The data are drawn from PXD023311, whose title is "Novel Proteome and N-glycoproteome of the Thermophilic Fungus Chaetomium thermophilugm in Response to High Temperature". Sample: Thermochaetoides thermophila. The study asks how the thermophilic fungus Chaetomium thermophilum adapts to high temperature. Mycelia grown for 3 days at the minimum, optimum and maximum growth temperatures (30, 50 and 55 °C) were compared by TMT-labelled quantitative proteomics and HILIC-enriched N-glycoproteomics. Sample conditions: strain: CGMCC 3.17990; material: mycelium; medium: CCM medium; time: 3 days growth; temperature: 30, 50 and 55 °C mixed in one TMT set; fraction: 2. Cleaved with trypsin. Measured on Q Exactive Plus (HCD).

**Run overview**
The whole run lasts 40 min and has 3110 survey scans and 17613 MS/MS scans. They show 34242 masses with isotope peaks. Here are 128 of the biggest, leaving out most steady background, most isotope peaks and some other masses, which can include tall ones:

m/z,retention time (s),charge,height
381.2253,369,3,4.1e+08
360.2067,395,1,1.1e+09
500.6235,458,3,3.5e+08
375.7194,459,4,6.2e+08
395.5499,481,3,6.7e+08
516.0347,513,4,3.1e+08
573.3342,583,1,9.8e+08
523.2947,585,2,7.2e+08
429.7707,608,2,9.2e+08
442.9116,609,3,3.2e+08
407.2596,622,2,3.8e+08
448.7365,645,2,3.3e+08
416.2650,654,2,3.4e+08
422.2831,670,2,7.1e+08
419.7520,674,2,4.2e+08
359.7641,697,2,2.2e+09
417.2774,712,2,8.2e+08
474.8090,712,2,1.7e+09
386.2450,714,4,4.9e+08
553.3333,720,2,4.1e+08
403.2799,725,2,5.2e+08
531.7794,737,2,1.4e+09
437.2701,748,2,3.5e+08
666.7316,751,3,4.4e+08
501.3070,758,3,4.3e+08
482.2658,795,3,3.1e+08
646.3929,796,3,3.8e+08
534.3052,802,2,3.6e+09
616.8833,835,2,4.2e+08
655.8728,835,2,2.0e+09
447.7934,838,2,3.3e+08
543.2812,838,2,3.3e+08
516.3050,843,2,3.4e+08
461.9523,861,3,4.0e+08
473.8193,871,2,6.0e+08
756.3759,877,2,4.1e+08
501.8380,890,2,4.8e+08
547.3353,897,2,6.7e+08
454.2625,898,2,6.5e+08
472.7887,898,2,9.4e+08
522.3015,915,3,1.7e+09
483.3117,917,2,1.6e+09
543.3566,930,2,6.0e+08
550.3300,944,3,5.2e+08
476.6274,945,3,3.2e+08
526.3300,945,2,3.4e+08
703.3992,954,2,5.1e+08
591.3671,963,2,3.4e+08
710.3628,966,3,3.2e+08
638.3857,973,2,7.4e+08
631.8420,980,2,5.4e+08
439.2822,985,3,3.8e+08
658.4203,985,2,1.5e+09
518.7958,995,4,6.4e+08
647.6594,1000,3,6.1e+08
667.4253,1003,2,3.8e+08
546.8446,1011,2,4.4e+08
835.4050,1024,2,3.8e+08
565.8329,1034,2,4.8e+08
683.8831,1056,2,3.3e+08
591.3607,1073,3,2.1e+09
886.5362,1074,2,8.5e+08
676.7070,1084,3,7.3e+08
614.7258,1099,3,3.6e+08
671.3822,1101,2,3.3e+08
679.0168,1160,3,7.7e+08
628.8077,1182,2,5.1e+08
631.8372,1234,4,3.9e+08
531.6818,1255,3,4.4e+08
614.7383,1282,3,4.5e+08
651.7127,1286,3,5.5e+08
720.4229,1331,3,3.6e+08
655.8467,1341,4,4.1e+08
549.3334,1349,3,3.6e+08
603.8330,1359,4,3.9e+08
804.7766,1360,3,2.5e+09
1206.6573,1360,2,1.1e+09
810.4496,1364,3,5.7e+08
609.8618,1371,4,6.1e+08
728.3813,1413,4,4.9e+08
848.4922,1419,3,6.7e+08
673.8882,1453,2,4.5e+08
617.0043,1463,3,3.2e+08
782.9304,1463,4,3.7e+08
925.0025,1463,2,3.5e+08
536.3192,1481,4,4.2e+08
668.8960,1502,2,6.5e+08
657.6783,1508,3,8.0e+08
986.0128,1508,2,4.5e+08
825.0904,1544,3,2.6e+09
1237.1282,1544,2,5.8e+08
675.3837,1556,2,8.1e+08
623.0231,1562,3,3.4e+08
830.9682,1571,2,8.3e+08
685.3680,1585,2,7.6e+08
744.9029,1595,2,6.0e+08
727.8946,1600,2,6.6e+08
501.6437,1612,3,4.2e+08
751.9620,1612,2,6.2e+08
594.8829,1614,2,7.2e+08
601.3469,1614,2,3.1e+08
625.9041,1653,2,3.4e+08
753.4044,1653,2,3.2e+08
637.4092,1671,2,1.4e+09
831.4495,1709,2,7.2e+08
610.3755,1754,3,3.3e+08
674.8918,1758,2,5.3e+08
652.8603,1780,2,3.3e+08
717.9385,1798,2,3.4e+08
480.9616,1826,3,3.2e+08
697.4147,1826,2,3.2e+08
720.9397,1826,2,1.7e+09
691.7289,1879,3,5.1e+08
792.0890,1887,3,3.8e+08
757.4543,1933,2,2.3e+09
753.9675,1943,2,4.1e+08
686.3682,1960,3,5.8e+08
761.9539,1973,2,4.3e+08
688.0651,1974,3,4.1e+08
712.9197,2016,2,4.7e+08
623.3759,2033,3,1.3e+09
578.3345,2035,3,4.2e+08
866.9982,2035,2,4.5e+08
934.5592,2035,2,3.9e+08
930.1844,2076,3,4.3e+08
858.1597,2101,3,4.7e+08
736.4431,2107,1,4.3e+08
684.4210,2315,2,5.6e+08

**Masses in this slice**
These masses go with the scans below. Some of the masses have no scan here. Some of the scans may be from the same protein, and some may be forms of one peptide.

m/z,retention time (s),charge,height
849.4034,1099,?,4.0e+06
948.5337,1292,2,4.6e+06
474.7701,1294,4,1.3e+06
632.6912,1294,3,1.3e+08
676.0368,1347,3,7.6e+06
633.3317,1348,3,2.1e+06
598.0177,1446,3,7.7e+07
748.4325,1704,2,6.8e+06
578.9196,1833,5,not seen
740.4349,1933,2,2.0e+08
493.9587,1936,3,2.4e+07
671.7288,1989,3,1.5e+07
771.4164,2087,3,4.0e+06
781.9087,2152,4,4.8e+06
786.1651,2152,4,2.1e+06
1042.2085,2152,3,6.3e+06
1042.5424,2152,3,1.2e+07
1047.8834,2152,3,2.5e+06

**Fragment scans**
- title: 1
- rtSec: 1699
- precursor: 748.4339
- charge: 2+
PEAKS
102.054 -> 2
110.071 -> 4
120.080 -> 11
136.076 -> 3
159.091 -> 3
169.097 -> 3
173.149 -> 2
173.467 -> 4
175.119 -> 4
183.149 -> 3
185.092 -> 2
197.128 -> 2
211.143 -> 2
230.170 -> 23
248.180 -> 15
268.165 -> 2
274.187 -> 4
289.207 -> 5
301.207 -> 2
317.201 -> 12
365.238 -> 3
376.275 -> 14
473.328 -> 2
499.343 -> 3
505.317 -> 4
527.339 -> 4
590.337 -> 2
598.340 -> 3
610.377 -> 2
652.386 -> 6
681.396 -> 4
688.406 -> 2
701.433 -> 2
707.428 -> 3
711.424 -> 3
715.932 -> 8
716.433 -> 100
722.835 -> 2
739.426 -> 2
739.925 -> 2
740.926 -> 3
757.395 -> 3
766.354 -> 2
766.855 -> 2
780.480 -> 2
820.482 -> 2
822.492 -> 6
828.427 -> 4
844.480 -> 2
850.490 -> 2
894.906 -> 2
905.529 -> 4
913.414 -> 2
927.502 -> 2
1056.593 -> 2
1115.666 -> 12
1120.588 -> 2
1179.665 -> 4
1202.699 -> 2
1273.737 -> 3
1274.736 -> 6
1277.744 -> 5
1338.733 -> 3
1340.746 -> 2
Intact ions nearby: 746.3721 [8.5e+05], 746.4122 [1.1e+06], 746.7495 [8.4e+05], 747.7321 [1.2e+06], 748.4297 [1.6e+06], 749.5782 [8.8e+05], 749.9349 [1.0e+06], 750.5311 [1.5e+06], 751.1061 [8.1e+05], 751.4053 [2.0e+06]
Peak assignments:
m/z 376.275: y1 +K(tmt)
m/z 505.317: y2 +E
m/z 652.386: y3 +F
m/z 822.492: y5 +GI
m/z 1179.665: y8 +PLM(ox)
m/z 590.337: y8++
m/z 317.201: b1 +(tmt)-S
m/z 527.339: b3 +PL
m/z 844.480: b6 +M(ox)GI
m/z 1120.588: b8 +FE
m/z 905.529: y6-CH4SO
m/z 1115.666: y8-CH4SO
m/z 610.377: b4-CH4SO
m/z 780.480: b6-CH4SO
m/z 1056.593: b8-CH4SO
m/z 289.207: a1
m/z 499.343: a3
m/z 716.433: precursor-CH4SO++
m/z 739.426: precursor-H2O++
m/z 739.925: precursor-NH3++
m/z 102.054: immonium E
m/z 120.080: immonium F
m/z 230.170: intact tag
Potential peptides:
1. (tmt)-SPLM(ox)GIFEK(tmt) (0.99)
From: Rab GDP dissociation inhibitor (CTHT_0029670, G0S8F2, Chaetomium thermophilum)

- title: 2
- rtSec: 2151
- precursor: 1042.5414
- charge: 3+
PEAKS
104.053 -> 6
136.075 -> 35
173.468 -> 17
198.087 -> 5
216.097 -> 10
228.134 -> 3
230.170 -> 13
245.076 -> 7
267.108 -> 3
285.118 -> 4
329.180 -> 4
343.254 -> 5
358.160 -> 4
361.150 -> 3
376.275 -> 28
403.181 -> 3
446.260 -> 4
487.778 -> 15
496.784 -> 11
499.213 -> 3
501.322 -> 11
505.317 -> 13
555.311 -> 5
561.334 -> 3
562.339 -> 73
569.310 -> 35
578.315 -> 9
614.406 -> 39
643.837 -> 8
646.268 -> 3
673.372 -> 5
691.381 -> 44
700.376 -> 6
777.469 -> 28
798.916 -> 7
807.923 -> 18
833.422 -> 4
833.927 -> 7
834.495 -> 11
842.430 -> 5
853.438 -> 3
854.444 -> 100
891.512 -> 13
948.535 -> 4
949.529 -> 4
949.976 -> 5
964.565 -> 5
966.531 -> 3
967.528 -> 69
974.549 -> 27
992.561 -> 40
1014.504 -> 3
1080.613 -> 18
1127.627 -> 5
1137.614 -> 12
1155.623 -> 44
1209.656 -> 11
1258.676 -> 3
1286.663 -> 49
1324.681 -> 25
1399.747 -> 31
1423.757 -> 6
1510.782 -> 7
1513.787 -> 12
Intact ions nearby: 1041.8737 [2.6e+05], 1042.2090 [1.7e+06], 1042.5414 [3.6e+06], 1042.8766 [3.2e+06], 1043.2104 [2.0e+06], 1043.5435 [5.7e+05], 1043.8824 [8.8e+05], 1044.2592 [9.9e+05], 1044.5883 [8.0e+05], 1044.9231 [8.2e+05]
Peak assignments:
m/z 376.275: y1 +K(tmt)
m/z 505.317: y2 +E
m/z 562.339: y3 +G
m/z 691.381: y4 +E
m/z 854.444: y5 +Y
m/z 967.528: y6 +I
m/z 1080.613: y7 +I
m/z 1209.656: y8 +E
m/z 1324.681: y9 +D
m/z 1423.757: y10 +V
m/z 1510.782: y11 +S
m/z 343.254: b1 +(tmt)-L
m/z 501.322: b3 +SA
m/z 614.406: b4 +I
m/z 777.469: b5 +Y
m/z 834.495: b6 +G
m/z 891.512: b7 +G
m/z 992.561: b8 +T
m/z 1155.623: b9 +Y
m/z 1286.663: b10 +M
m/z 1399.747: b11 +L
m/z 1513.787: b12 +N
m/z 673.372: y4-H2O
m/z 974.549: b8-H2O
m/z 1137.614: b9-H2O
m/z 964.565: a8
m/z 1127.627: a9
m/z 1258.676: a10
m/z 198.087: internal-NT-H2O
m/z 216.097: internal-NT
m/z 228.134: internal-LN
m/z 245.076: internal-DE
m/z 329.180: internal-LNT
m/z 358.160: internal-DEI
m/z 403.181: internal-TSVD
m/z 104.053: immonium M
m/z 136.075: immonium Y
m/z 230.170: intact tag
Potential peptides:
1. (tmt)-LSAIYGGTYMLNTSVDEIIYEGEK(tmt) selected as M+1 (0.99)
From: Rab GDP dissociation inhibitor (CTHT_0029670, G0S8F2, Chaetomium thermophilum)

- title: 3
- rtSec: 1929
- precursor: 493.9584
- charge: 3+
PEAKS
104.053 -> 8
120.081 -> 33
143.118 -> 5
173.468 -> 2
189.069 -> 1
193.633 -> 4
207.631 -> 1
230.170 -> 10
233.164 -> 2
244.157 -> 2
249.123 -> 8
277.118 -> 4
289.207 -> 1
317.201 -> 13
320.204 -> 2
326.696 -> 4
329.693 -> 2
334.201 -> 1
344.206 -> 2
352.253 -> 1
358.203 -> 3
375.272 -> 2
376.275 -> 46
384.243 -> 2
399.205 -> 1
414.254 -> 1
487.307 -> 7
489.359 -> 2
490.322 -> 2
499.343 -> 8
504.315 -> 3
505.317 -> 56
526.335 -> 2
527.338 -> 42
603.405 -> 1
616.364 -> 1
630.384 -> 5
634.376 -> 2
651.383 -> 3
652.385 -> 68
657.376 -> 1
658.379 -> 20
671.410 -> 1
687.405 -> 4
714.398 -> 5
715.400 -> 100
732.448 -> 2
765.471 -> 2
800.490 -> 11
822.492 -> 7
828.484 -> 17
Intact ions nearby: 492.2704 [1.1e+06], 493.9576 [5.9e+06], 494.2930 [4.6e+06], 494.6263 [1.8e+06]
Relative to scan 1, the neutral mass is about 16.00 Da lighter. Shared peaks include that scan's b1, b3, y1, y2, y3 and y5. Shifted by that mass: that scan's b6 to 828.484.
Peak assignments:
m/z 376.275: y1 +K(tmt)
m/z 505.317: y2 +E
m/z 652.385: y3 +F
m/z 326.696: y3++
m/z 765.471: y4 +I
m/z 822.492: y5 +G
m/z 317.201: b1 +(tmt)-S
m/z 414.254: b2 +P
m/z 527.338: b3 +L
m/z 658.379: b4 +M
m/z 715.400: b5 +G
m/z 828.484: b6 +I
m/z 487.307: y2-H2O
m/z 244.157: y2-H2O++
m/z 634.376: y3-H2O
m/z 289.207: a1
m/z 499.343: a3
m/z 630.384: a4
m/z 687.405: a5
m/z 800.490: a6
m/z 189.069: internal-MG
m/z 249.123: internal-FE-CO
m/z 277.118: internal-FE
m/z 399.205: internal-PLMG
m/z 104.053: immonium M
m/z 120.081: immonium F
m/z 230.170: intact tag
Potential peptides:
1. (tmt)-SPLMGIFEK(tmt) (0.99)
From: Rab GDP dissociation inhibitor (CTHT_0029670, G0S8F2, Chaetomium thermophilum)

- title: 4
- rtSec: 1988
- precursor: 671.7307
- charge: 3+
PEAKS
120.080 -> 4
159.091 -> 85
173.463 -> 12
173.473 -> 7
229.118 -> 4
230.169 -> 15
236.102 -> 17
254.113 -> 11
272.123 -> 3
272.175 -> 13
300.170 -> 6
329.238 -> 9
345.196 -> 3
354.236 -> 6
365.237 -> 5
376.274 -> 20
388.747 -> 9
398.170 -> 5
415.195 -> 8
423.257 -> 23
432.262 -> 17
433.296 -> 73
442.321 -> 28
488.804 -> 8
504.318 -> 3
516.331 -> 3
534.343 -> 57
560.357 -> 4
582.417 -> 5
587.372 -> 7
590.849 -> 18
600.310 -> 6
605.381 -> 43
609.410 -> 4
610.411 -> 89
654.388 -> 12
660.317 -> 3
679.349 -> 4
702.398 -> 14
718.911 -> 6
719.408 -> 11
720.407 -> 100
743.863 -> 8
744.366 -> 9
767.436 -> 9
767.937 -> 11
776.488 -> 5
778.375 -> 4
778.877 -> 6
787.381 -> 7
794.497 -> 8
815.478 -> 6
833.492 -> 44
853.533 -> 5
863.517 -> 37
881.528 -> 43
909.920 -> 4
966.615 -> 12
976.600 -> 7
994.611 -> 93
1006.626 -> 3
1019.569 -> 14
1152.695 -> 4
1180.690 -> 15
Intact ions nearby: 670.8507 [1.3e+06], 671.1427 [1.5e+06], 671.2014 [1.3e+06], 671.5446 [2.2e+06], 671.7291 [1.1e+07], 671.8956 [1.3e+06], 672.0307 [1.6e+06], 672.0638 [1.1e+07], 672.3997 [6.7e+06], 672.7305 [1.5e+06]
Peak assignments:
m/z 376.274: y1 +K(tmt)
m/z 433.296: y2 +G
m/z 534.343: y3 +T
m/z 605.381: y4 +A
m/z 720.407: y5 +D
m/z 833.492: y6 +I
m/z 1019.569: y7 +W
m/z 329.238: b1 +(tmt)-V
m/z 442.321: b2 +L
m/z 610.411: b4 +PA
m/z 794.497: b6 +PS
m/z 881.528: b7 +S
m/z 994.611: b8 +L
m/z 1180.690: b9 +W
m/z 516.331: y3-H2O
m/z 587.372: y4-H2O
m/z 815.478: y6-H2O
m/z 776.488: b6-H2O
m/z 863.517: b7-H2O
m/z 976.600: b8-H2O
m/z 582.417: a4
m/z 853.533: a7
m/z 966.615: a8
m/z 1152.695: a9
m/z 229.118: internal-ID
m/z 254.113: internal-PSS-H2O
m/z 272.123: internal-PSS
m/z 272.175: internal-LW-CO
m/z 300.170: internal-LW
m/z 415.195: internal-WID
m/z 159.091: immonium W
m/z 230.169: intact tag
Potential peptides:
1. (tmt)-VLPAPSSLWIDATGK(tmt) (0.99)
From: FAD-dependent oxidoreductase 2 FAD-binding domain-containing protein (CTHT_0020680, G0S3E1, Chaetomium thermophilum)

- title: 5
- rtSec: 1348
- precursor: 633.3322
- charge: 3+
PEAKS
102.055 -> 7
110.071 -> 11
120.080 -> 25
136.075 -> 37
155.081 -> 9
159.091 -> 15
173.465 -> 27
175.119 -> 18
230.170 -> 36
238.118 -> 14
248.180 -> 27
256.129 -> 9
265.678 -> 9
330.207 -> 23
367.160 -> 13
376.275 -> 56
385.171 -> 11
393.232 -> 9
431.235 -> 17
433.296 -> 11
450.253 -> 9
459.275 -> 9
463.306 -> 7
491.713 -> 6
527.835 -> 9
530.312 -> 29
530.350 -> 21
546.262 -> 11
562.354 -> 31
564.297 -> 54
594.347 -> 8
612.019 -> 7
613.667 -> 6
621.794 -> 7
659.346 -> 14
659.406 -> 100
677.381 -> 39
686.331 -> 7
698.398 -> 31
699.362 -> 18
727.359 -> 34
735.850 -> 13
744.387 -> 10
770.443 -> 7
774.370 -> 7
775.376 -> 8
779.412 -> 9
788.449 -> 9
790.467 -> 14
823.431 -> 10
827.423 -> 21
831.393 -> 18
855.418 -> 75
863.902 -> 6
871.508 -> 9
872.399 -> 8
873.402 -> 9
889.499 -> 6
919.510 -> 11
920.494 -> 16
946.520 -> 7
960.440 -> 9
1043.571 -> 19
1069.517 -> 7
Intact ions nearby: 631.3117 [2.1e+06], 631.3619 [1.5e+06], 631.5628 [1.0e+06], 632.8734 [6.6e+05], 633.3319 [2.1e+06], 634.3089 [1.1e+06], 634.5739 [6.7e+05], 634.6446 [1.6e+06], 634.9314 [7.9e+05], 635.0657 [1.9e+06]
Peak assignments:
m/z 376.275: y1 +K(tmt)
m/z 562.354: y2 +W
m/z 659.406: y3 +P
m/z 330.207: y3++
m/z 788.449: y4 +E
m/z 889.499: y5 +T
m/z 946.520: y6 +G
m/z 1043.571: y7 +P
m/z 393.232: b1 +(tmt)-Y
m/z 450.253: b2 +G
m/z 564.297: b3 +N
m/z 727.359: b4 +Y
m/z 855.418: b5 +Q
m/z 770.443: y4-H2O
m/z 699.362: a4
m/z 827.423: a5
m/z 155.081: internal-PG
m/z 238.118: internal-PGT-H2O
m/z 256.129: internal-PGT
m/z 385.171: internal-PGTE
m/z 102.055: immonium E
m/z 136.075: immonium Y
m/z 159.091: immonium W
m/z 230.170: intact tag
Potential peptides:
1. (tmt)-YGNYQPGTEPWK(tmt) (0.99)
From: Rab GDP dissociation inhibitor (CTHT_0029670, G0S8F2, Chaetomium thermophilum)

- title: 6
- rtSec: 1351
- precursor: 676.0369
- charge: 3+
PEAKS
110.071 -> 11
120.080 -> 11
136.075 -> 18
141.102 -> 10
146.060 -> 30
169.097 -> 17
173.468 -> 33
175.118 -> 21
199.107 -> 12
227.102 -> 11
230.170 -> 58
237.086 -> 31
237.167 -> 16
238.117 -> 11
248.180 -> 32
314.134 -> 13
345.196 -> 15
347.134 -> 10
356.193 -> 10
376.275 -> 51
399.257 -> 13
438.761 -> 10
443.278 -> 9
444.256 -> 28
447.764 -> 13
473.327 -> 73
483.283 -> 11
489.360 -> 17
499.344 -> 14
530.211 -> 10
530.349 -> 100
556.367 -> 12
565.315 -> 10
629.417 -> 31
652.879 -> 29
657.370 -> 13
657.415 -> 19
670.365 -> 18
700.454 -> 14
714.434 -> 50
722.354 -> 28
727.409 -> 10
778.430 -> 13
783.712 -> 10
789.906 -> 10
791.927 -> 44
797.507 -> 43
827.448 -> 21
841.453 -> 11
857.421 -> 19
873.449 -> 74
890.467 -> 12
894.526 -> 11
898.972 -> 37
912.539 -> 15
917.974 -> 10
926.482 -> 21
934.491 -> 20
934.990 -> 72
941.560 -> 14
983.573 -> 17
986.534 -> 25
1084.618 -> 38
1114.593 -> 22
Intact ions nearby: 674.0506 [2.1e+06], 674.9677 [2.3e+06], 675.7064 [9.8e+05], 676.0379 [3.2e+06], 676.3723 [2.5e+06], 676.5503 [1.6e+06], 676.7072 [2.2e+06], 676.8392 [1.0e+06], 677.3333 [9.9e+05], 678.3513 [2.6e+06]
Peak assignments:
m/z 175.118: y1 +R
m/z 444.256: y4 +APT
m/z 652.879: y9++
m/z 841.453: y12++ +VYD
m/z 345.196: b1 +(tmt)-D
m/z 722.354: b4 +VYD
m/z 791.927: b9++
m/z 827.448: b10++ +A
m/z 356.193: y3-NH3
m/z 917.974: b12-NH3++
m/z 670.365: precursor-NH3+++
m/z 120.080: immonium F
m/z 136.075: immonium Y
m/z 230.170: intact tag
Potential peptides:
1. (tmt)-DVYDK(tmt)FGLE(cam)APTR (0.30)
From: Rab GDP dissociation inhibitor (CTHT_0029670, G0S8F2, Chaetomium thermophilum), if the peptide is right

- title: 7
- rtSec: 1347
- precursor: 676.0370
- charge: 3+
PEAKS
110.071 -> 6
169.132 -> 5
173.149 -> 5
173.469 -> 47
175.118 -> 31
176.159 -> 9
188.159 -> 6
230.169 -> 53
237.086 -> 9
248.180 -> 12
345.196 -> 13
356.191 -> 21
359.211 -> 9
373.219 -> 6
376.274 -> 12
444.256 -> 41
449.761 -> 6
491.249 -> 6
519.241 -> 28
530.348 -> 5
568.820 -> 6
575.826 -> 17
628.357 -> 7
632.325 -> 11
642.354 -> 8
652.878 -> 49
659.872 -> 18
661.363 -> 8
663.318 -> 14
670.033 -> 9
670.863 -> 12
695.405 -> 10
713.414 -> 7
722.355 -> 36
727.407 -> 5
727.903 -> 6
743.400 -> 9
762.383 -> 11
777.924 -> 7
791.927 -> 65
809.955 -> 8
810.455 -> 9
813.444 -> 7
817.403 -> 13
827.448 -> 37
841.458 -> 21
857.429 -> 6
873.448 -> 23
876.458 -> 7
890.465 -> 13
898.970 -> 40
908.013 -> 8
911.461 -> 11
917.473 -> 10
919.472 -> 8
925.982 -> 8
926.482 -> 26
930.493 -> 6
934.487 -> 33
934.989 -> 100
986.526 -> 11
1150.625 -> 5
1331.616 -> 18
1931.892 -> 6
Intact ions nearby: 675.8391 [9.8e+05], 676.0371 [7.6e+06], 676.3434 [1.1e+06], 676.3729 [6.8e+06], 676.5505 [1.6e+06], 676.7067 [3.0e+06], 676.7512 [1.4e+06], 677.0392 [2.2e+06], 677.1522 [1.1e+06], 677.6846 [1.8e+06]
Peak assignments:
m/z 175.118: y1 +R
m/z 373.219: y3 +PT
m/z 444.256: y4 +A
m/z 743.400: y7 +GLE
m/z 890.465: y8 +F
m/z 841.458: y12++
m/z 345.196: b1 +(tmt)-D
m/z 568.820: b5++
m/z 642.354: b6++ +F
m/z 670.863: b7++ +G
m/z 727.407: b8++ +L
m/z 791.927: b9++ +E
m/z 827.448: b10++ +A
m/z 356.191: y3-NH3
m/z 873.448: y8-NH3
m/z 670.033: precursor-H2O+++
m/z 230.169: intact tag
m/z 727.903: b8++ isotope
Potential peptides:
1. (tmt)-DVYD(cam)K(tmt)FGLEAPTR (0.65)
From: Rab GDP dissociation inhibitor (CTHT_0029670, G0S8F2, Chaetomium thermophilum), if the peptide is right

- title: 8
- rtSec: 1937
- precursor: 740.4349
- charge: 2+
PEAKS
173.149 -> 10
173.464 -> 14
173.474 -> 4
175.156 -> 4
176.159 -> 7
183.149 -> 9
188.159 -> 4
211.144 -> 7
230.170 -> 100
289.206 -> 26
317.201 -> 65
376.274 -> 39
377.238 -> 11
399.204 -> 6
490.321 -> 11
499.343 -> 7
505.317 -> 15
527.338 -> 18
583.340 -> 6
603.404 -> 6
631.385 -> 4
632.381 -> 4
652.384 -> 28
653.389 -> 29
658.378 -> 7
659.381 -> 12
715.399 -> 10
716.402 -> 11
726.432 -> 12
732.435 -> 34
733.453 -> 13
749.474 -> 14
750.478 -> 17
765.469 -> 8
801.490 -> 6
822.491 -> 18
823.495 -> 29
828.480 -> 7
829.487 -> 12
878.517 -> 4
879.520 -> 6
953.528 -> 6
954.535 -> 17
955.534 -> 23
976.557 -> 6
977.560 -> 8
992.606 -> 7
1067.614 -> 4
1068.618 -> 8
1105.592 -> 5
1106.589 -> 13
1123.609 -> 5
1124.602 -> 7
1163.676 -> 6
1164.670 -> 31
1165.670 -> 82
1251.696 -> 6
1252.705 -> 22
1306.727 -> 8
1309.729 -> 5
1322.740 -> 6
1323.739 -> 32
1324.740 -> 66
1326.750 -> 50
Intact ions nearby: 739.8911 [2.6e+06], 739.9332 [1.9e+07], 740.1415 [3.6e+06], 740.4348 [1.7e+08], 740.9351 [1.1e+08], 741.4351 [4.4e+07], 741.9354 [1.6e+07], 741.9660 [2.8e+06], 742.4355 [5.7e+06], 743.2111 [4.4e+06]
The same neutral mass as scan 3, at another charge and at about the same time. The peaks in common include scan 3's b4, b5, b6, y1, y2, y3, y4 and y5.
Peak assignments:
m/z 376.274: y1 +K(tmt)
m/z 505.317: y2 +E
m/z 652.384: y3 +F
m/z 765.469: y4 +I
m/z 822.491: y5 +G
m/z 953.528: y6 +M
m/z 1163.676: y8 +PL
m/z 317.201: b1 +(tmt)-S
m/z 527.338: b3 +PL
m/z 658.378: b4 +M
m/z 715.399: b5 +G
m/z 828.480: b6 +I
m/z 289.206: a1
m/z 499.343: a3
m/z 399.204: internal-PLMG
m/z 230.170: intact tag
Potential peptides:
1. (tmt)-SPLMGIFEK(tmt) (0.99)
From: Rab GDP dissociation inhibitor (CTHT_0029670, G0S8F2, Chaetomium thermophilum)

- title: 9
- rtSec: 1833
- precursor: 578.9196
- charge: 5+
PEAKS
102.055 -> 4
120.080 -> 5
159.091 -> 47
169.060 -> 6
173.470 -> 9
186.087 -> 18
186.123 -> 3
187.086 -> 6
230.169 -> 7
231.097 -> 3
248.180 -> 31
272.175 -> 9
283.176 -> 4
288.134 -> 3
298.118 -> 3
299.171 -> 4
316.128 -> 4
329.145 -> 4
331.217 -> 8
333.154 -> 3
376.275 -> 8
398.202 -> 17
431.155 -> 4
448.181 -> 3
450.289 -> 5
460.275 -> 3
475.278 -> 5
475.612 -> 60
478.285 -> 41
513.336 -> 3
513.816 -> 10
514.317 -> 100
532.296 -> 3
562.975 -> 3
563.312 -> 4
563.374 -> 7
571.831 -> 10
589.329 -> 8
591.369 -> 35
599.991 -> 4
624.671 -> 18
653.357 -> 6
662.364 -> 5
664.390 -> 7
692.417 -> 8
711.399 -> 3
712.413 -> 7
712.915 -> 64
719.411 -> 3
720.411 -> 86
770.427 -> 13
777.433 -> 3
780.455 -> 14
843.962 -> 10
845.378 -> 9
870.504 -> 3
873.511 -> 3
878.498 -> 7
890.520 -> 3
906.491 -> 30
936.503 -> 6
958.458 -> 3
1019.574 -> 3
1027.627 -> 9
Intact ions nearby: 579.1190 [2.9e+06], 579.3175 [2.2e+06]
Peak assignments:
m/z 376.275: y1 +K(tmt)
m/z 513.336: y2 +H
m/z 664.390: y7++
m/z 712.915: y8++ +P
m/z 475.612: y8+++
m/z 770.427: y9++ +D
m/z 843.962: y10++ +F
m/z 562.975: y10+++
m/z 936.503: y12++ +GQ
m/z 624.671: y12+++
m/z 662.364: y13+++ +I
m/z 331.217: b1 +(tmt)-T
m/z 478.285: b2 +F
m/z 591.369: b3 +I
m/z 720.411: b4 +E
m/z 906.491: b5 +W
m/z 1019.574: b6 +I
m/z 780.455: y5-H2O
m/z 460.275: b2-H2O
m/z 450.289: a2
m/z 563.374: a3
m/z 692.417: a4
m/z 878.498: a5
m/z 186.087: internal-GQ
m/z 288.134: internal-EW-CO
m/z 298.118: internal-EW-H2O
m/z 299.171: internal-IGQ
m/z 316.128: internal-EW
m/z 333.154: internal-GQF
m/z 448.181: internal-GQFD
m/z 102.055: immonium E
m/z 120.080: immonium F
m/z 159.091: immonium W
m/z 230.169: intact tag
m/z 563.312: y10+++ isotope
Potential peptides:
1. (tmt)-TFIEWIGQFDPK(tmt)D(cam)PSTHK(tmt) (0.70)
From: Rab GDP dissociation inhibitor (CTHT_0029670, G0S8F2, Chaetomium thermophilum), if the peptide is right

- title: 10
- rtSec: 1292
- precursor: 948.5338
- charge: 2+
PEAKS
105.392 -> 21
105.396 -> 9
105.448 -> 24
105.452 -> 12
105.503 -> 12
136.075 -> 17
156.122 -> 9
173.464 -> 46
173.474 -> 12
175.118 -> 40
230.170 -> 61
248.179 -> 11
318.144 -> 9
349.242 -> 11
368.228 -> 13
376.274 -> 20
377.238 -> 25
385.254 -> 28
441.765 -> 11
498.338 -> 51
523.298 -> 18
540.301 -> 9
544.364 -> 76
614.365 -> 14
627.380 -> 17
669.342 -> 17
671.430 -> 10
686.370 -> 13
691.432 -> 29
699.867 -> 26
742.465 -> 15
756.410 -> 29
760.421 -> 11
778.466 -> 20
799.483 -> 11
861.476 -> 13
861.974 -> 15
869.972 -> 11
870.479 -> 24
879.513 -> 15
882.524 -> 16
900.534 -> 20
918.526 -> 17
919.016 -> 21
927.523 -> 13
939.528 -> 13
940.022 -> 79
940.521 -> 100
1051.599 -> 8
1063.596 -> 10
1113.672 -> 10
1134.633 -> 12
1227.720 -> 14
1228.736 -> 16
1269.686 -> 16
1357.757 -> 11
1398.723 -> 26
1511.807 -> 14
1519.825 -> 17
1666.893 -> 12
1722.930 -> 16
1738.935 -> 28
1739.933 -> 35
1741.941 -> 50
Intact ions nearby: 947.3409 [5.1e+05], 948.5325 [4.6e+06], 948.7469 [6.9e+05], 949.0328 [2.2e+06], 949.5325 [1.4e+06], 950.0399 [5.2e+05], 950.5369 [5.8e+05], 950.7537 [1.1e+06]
Peak assignments:
m/z 175.118: y1 +R
m/z 385.254: y3 +PL
m/z 498.338: y4 +L
m/z 627.380: y5 +E
m/z 1113.672: y7 +K(tmt)E
m/z 1227.720: y8 +N
m/z 614.365: y8++
m/z 1519.825: y10 +YE
m/z 760.421: y10++
m/z 377.238: b1 +(tmt)-F
m/z 540.301: b2 +Y
m/z 669.342: b3 +E
m/z 1269.686: b6 +NK(tmt)E
m/z 1398.723: b7 +E
m/z 699.867: b7++
m/z 1511.807: b8 +L
m/z 756.410: b8++
m/z 861.476: b10++ +PL
m/z 368.228: y3-NH3
m/z 349.242: a1
m/z 939.528: precursor-H2O++
m/z 940.022: precursor-NH3++
m/z 136.075: immonium Y
m/z 230.170: intact tag
m/z 861.974: b10++ isotope
m/z 940.521: precursor-NH3++ isotope
Potential peptides:
1. (tmt)-FYENK(tmt)EELPLR (0.99)
From: NADH dehydrogenase [ubiquinone] 1 alpha subcomplex subunit (CTHT_0027690, G0S775, Chaetomium thermophilum)

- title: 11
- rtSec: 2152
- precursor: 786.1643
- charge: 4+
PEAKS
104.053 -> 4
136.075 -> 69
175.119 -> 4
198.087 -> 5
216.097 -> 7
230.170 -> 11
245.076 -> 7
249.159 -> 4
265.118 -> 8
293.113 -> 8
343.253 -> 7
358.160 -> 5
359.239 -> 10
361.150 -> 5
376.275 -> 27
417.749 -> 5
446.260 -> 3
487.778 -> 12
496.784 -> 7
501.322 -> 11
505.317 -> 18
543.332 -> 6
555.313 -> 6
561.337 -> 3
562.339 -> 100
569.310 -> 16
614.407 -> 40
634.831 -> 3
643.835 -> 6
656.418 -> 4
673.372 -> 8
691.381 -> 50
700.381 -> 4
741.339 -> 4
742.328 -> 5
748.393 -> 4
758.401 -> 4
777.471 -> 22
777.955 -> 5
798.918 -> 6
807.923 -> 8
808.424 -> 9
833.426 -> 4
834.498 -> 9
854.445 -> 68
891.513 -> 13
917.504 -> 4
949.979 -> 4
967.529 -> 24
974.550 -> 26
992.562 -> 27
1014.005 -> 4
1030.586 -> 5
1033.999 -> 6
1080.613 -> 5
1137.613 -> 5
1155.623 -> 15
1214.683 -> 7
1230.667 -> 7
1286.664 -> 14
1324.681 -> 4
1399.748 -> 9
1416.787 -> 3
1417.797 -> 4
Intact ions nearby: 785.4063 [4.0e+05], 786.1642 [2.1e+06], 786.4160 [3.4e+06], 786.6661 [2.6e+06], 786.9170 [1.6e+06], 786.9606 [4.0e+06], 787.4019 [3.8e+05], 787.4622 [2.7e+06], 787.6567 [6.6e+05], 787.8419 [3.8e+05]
Peak assignments:
m/z 376.275: y1 +K(tmt)
m/z 505.317: y2 +E
m/z 562.339: y3 +G
m/z 691.381: y4 +E
m/z 854.445: y5 +Y
m/z 967.529: y6 +I
m/z 1080.613: y7 +I
m/z 1324.681: y9 +DE
m/z 343.253: b1 +(tmt)-L
m/z 501.322: b3 +SA
m/z 614.407: b4 +I
m/z 777.471: b5 +Y
m/z 834.498: b6 +G
m/z 891.513: b7 +G
m/z 992.562: b8 +T
m/z 1155.623: b9 +Y
m/z 673.372: y4-H2O
m/z 974.550: b8-H2O
m/z 1137.613: b9-H2O
m/z 198.087: internal-NT-H2O
m/z 216.097: internal-NT
m/z 245.076: internal-DE
m/z 265.118: internal-TY
m/z 293.113: internal-YE
m/z 358.160: internal-DEI
m/z 104.053: immonium M
m/z 136.075: immonium Y
m/z 230.170: intact tag
Potential peptides:
1. (tmt)-LSAIYGGTYM(ox)LNTSVDEIIYEGEK(tmt) selected as M+1 (0.85)
2. (tmt)-LSAIYGGTYM(ox)LN(deam)TSVDEIIYEGEK(tmt) (0.05)
Deamidation and a 13C precursor both add about 1 Da.
From: Rab GDP dissociation inhibitor (CTHT_0029670, G0S8F2, Chaetomium thermophilum)

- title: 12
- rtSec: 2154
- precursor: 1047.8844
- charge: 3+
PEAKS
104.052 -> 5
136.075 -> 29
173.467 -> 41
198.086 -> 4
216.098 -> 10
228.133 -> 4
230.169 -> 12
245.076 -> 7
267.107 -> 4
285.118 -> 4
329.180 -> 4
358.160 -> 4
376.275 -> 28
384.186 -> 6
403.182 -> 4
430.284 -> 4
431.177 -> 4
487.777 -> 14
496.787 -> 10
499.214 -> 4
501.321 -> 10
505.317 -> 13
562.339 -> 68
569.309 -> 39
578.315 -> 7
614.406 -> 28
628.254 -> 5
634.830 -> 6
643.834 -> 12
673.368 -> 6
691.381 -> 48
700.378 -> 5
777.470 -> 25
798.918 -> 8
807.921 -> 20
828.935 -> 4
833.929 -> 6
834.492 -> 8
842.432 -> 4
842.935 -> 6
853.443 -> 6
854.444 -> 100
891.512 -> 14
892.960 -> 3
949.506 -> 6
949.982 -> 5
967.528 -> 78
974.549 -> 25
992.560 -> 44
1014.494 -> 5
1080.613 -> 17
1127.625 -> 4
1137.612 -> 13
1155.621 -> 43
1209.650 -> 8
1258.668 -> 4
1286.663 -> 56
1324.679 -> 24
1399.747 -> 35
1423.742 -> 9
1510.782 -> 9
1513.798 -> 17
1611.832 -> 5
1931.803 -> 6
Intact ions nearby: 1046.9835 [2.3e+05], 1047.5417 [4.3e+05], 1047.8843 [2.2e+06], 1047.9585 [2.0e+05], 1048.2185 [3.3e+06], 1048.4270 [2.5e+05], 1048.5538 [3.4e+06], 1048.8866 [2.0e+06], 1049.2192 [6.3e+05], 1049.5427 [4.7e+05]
Peak assignments:
m/z 376.275: y1 +K(tmt)
m/z 505.317: y2 +E
m/z 562.339: y3 +G
m/z 691.381: y4 +E
m/z 854.444: y5 +Y
m/z 967.528: y6 +I
m/z 1080.613: y7 +I
m/z 1209.650: y8 +E
m/z 1324.679: y9 +D
m/z 1423.742: y10 +V
m/z 1510.782: y11 +S
m/z 1611.832: y12 +T
m/z 430.284: b2 +(tmt)-LS
m/z 501.321: b3 +A
m/z 614.406: b4 +I
m/z 777.470: b5 +Y
m/z 834.492: b6 +G
m/z 891.512: b7 +G
m/z 992.560: b8 +T
m/z 1155.621: b9 +Y
m/z 673.368: y4-H2O
m/z 974.549: b8-H2O
m/z 1137.612: b9-H2O
m/z 1127.625: a9
m/z 198.086: internal-NT-H2O
m/z 216.098: internal-NT
m/z 228.133: internal-LN
m/z 245.076: internal-DE
m/z 329.180: internal-LNT
m/z 358.160: internal-DEI
m/z 403.182: internal-TSVD
m/z 431.177: internal-SVDE
m/z 104.052: immonium M
m/z 136.075: immonium Y
m/z 230.169: intact tag
Potential peptides:
1. (tmt)-LSAIYGGTYM(ox)LNTSVDEIIYEGEK(tmt) selected as M+1 (0.85)
2. (tmt)-LSAIYGGTYM(ox)LN(deam)TSVDEIIYEGEK(tmt) (0.05)
Deamidation and a 13C precursor both add about 1 Da.
From: Rab GDP dissociation inhibitor (CTHT_0029670, G0S8F2, Chaetomium thermophilum)

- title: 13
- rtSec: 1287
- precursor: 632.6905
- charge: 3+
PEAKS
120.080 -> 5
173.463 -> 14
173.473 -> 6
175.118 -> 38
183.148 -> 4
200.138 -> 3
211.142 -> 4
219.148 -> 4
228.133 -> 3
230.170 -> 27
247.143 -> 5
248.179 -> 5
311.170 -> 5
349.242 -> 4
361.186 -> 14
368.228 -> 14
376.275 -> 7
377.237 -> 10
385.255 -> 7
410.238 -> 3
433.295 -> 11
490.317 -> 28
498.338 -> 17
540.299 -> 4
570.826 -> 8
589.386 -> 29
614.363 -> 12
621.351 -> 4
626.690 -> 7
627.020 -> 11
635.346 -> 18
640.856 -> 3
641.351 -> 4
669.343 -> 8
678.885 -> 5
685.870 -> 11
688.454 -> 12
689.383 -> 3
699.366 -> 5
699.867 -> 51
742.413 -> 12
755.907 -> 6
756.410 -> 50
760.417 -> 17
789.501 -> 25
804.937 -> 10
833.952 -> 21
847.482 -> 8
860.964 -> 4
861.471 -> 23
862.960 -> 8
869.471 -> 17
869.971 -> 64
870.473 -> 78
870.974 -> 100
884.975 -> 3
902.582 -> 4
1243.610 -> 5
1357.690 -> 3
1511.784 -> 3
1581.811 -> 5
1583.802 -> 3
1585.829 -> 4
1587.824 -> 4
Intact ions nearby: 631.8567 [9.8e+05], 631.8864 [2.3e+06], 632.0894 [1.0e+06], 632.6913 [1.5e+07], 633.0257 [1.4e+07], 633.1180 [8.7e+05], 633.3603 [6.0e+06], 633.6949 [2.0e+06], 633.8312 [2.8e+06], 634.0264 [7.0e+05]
The same neutral mass as scan 10, at another charge and at about the same time. Shared peaks include scan 10's b7++, b8++, b10++, y1, y3, y4, y8++ and y10++.
Peak assignments:
m/z 175.118: y1 +R
m/z 385.255: y3 +PL
m/z 498.338: y4 +L
m/z 614.363: y8++
m/z 678.885: y9++ +E
m/z 760.417: y10++ +Y
m/z 377.237: b1 +(tmt)-F
m/z 540.299: b2 +Y
m/z 669.343: b3 +E
m/z 570.826: b5++ +NK(tmt)
m/z 635.346: b6++ +E
m/z 699.867: b7++ +E
m/z 756.410: b8++ +L
m/z 804.937: b9++ +P
m/z 861.471: b10++ +L
m/z 368.228: y3-NH3
m/z 349.242: a1
m/z 641.351: a3
m/z 626.690: precursor-H2O+++
m/z 627.020: precursor-NH3+++
m/z 120.080: immonium F
m/z 230.170: intact tag
Potential peptides:
1. (tmt)-FYENK(tmt)EELPLR (0.99)
From: NADH dehydrogenase [ubiquinone] 1 alpha subcomplex subunit (CTHT_0027690, G0S775, Chaetomium thermophilum)

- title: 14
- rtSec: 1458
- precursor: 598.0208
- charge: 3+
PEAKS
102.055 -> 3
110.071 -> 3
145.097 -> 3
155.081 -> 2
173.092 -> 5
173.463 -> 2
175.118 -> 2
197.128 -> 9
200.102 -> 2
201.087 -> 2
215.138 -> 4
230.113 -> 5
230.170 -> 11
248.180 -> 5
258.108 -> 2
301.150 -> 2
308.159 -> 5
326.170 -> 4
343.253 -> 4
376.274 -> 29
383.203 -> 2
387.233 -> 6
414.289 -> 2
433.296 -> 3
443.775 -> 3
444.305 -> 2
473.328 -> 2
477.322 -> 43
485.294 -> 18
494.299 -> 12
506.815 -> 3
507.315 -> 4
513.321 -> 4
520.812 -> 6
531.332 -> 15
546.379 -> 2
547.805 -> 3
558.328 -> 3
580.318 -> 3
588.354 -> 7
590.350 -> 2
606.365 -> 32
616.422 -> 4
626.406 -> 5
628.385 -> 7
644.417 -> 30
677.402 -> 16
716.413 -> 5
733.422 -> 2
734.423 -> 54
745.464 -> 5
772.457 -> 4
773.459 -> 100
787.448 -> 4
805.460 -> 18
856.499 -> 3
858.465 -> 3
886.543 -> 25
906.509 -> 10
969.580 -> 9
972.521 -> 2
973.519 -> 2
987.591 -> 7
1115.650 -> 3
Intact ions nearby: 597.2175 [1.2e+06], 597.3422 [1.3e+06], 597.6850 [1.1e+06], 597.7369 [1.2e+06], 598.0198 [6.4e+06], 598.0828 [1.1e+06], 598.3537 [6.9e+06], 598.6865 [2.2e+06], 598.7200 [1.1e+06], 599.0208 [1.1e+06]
Peak assignments:
m/z 376.274: y1 +K(tmt)
m/z 477.322: y2 +T
m/z 606.365: y3 +E
m/z 677.402: y4 +A
m/z 734.423: y5 +G
m/z 805.460: y6 +A
m/z 906.509: y7 +T
m/z 343.253: b1 +(tmt)-I
m/z 444.305: b2 +T
m/z 531.332: b3 +S
m/z 644.417: b4 +I
m/z 773.459: b5 +E
m/z 886.543: b6 +I
m/z 987.591: b7 +T
m/z 1115.650: b9 +AG
m/z 588.354: y3-H2O
m/z 716.413: y5-H2O
m/z 787.448: y6-H2O
m/z 513.321: b3-H2O
m/z 626.406: b4-H2O
m/z 969.580: b7-H2O
m/z 616.422: a4
m/z 745.464: a5
m/z 145.097: internal-TA-CO
m/z 155.081: internal-TA-H2O
m/z 173.092: internal-TA
m/z 197.128: internal-IT-H2O
m/z 200.102: internal-AGA
m/z 201.087: internal-AE
m/z 215.138: internal-IT
m/z 230.113: internal-TAG
m/z 258.108: internal-GAE
m/z 301.150: internal-TAGA
m/z 102.055: immonium E
m/z 230.170: intact tag
Potential peptides:
1. (tmt)-ITSIEITAGAETK(tmt) (0.99)
From: RNA recognition motif-containing protein (CTHT_0044440, G0S940, Chaetomium thermophilum)

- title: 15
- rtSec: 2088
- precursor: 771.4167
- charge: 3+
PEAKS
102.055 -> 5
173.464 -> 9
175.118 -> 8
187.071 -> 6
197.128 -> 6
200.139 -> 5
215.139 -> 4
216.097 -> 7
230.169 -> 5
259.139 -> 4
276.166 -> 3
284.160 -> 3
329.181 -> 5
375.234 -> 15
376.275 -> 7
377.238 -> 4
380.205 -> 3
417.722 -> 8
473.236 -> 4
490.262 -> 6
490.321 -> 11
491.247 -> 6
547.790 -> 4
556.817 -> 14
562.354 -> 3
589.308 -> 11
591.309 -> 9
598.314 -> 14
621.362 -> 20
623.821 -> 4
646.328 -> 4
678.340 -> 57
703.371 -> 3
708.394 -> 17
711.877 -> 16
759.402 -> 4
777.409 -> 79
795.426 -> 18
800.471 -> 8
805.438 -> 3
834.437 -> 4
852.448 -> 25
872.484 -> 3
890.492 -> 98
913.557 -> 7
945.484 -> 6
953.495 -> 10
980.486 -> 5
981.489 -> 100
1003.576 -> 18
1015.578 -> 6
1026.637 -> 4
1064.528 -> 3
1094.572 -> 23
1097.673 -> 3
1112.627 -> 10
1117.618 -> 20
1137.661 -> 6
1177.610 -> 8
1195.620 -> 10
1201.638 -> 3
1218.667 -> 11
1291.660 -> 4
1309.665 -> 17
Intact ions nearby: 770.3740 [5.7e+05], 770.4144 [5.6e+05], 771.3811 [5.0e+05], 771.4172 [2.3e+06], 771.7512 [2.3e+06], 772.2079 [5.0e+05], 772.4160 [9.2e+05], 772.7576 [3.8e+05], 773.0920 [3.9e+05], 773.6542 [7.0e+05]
Peak assignments:
m/z 175.118: y1 +R
m/z 276.166: y2 +T
m/z 375.234: y3 +V
m/z 490.262: y4 +D
m/z 591.309: y5 +T
m/z 678.340: y6 +S
m/z 777.409: y7 +V
m/z 890.492: y8 +L
m/z 1003.576: y9 +I
m/z 1117.618: y10 +N
m/z 1218.667: y11 +T
m/z 377.238: b1 +(tmt)-F
m/z 490.321: b2 +L
m/z 621.362: b3 +M
m/z 708.394: b4 +S
m/z 795.426: b5 +S
m/z 852.448: b6 +G
m/z 981.489: b7 +E
m/z 1094.572: b8 +L
m/z 1195.620: b9 +T
m/z 1309.665: b10 +N
m/z 259.139: y2-NH3
m/z 473.236: y4-NH3
m/z 380.205: y7-H2O++
m/z 872.484: y8-H2O
m/z 1201.638: y11-NH3
m/z 834.437: b6-H2O
m/z 1177.610: b9-H2O
m/z 1291.660: b10-H2O
m/z 953.495: a7
m/z 187.071: internal-GE
m/z 197.128: internal-LT-H2O
m/z 215.139: internal-LT
m/z 216.097: internal-TN
m/z 329.181: internal-LTN
m/z 102.055: immonium E
m/z 230.169: intact tag
Potential peptides:
1. (tmt)-FLMSSGELTNILVSTDVTR (0.99)
From: Rab GDP dissociation inhibitor (CTHT_0029670, G0S8F2, Chaetomium thermophilum)

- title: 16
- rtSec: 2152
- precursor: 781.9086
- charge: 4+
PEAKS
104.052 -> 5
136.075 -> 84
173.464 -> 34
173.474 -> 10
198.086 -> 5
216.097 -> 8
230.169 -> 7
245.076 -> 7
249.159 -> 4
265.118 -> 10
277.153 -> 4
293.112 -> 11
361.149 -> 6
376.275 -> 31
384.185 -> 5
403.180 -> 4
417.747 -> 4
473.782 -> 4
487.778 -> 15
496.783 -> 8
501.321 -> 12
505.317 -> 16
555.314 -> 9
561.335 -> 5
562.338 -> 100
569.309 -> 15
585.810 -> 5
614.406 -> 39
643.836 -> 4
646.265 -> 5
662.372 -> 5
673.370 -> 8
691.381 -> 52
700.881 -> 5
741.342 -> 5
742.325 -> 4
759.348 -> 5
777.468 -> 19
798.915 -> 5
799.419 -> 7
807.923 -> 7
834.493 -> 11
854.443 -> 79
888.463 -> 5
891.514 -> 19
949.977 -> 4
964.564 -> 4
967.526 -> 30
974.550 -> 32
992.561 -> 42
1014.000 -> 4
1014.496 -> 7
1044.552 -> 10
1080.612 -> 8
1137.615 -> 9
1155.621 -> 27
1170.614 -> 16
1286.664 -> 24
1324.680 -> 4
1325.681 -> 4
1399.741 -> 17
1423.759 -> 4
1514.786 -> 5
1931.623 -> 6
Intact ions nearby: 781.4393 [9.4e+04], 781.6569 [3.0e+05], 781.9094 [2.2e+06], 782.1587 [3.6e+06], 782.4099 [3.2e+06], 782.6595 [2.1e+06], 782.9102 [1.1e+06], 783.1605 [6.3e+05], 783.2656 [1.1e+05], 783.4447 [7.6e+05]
Peak assignments:
m/z 376.275: y1 +K(tmt)
m/z 505.317: y2 +E
m/z 562.338: y3 +G
m/z 691.381: y4 +E
m/z 854.443: y5 +Y
m/z 967.526: y6 +I
m/z 1080.612: y7 +I
m/z 1324.680: y9 +DE
m/z 1423.759: y10 +V
m/z 501.321: b3 +(tmt)-LSA
m/z 614.406: b4 +I
m/z 777.468: b5 +Y
m/z 834.493: b6 +G
m/z 891.514: b7 +G
m/z 992.561: b8 +T
m/z 1155.621: b9 +Y
m/z 1286.664: b10 +M
m/z 1399.741: b11 +L
m/z 673.370: y4-H2O
m/z 974.550: b8-H2O
m/z 1137.615: b9-H2O
m/z 964.564: a8
m/z 198.086: internal-NT-H2O
m/z 216.097: internal-NT
m/z 245.076: internal-DE
m/z 249.159: internal-IY-CO
m/z 265.118: internal-TY
m/z 277.153: internal-IY
m/z 293.112: internal-YE
m/z 403.180: internal-TSVD
m/z 104.052: immonium M
m/z 136.075: immonium Y
m/z 230.169: intact tag
m/z 1325.681: y9 isotope
Potential peptides:
1. (tmt)-LSAIYGGTYMLNTSVDEIIYEGEK(tmt) (0.99)
From: Rab GDP dissociation inhibitor (CTHT_0029670, G0S8F2, Chaetomium thermophilum)

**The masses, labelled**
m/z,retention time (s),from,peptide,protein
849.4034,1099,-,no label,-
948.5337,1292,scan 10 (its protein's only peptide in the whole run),(tmt)-FYENK(tmt)EELPLR,NADH dehydrogenase [ubiquinone] 1 alpha subcomplex subunit (G0S775) (rests on one peptide)
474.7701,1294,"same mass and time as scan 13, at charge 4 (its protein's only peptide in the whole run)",(tmt)-FYENK(tmt)EELPLR,NADH dehydrogenase [ubiquinone] 1 alpha subcomplex subunit (G0S775) (rests on one peptide)
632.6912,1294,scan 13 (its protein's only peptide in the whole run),(tmt)-FYENK(tmt)EELPLR,NADH dehydrogenase [ubiquinone] 1 alpha subcomplex subunit (G0S775) (rests on one peptide)
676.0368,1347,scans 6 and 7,(tmt)-DVYD(cam)K(tmt)FGLEAPTR (uncertain),"Rab GDP dissociation inhibitor (G0S8F2), if the peptide is right"
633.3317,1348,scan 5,(tmt)-YGNYQPGTEPWK(tmt),Rab GDP dissociation inhibitor (G0S8F2)
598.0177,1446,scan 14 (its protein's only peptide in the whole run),(tmt)-ITSIEITAGAETK(tmt),RNA recognition motif-containing protein (G0S940) (rests on one peptide)
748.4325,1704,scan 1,(tmt)-SPLM(ox)GIFEK(tmt),Rab GDP dissociation inhibitor (G0S8F2)
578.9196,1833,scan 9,(tmt)-TFIEWIGQFDPK(tmt)D(cam)PSTHK(tmt) (uncertain),"Rab GDP dissociation inhibitor (G0S8F2), if the peptide is right"
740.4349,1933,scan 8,(tmt)-SPLMGIFEK(tmt),Rab GDP dissociation inhibitor (G0S8F2)
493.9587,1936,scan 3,(tmt)-SPLMGIFEK(tmt),Rab GDP dissociation inhibitor (G0S8F2)
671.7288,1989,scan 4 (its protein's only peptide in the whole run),(tmt)-VLPAPSSLWIDATGK(tmt),FAD-dependent oxidoreductase 2 FAD-binding domain-containing protein (G0S3E1) (rests on one peptide)
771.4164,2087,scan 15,(tmt)-FLMSSGELTNILVSTDVTR,Rab GDP dissociation inhibitor (G0S8F2)
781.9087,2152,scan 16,(tmt)-LSAIYGGTYMLNTSVDEIIYEGEK(tmt),Rab GDP dissociation inhibitor (G0S8F2)
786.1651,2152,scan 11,(tmt)-LSAIYGGTYM(ox)LNTSVDEIIYEGEK(tmt) selected as M+1,Rab GDP dissociation inhibitor (G0S8F2)
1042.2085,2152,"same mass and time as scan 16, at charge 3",(tmt)-LSAIYGGTYMLNTSVDEIIYEGEK(tmt),Rab GDP dissociation inhibitor (G0S8F2)
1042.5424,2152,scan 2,(tmt)-LSAIYGGTYMLNTSVDEIIYEGEK(tmt) selected as M+1,Rab GDP dissociation inhibitor (G0S8F2)
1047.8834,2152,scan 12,(tmt)-LSAIYGGTYM(ox)LNTSVDEIIYEGEK(tmt) selected as M+1,Rab GDP dissociation inhibitor (G0S8F2)

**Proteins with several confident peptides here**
- Scans 1, 2, 3, 5, 8, 11, 12, 15 and 16: 4 peptides of Rab GDP dissociation inhibitor (CTHT_0029670, G0S8F2, Chaetomium thermophilum). These scans cover residues 59-70, 86-104, 139-147 and 253-276 of its 465 residues. Scans 6, 7 and 9 may belong here too.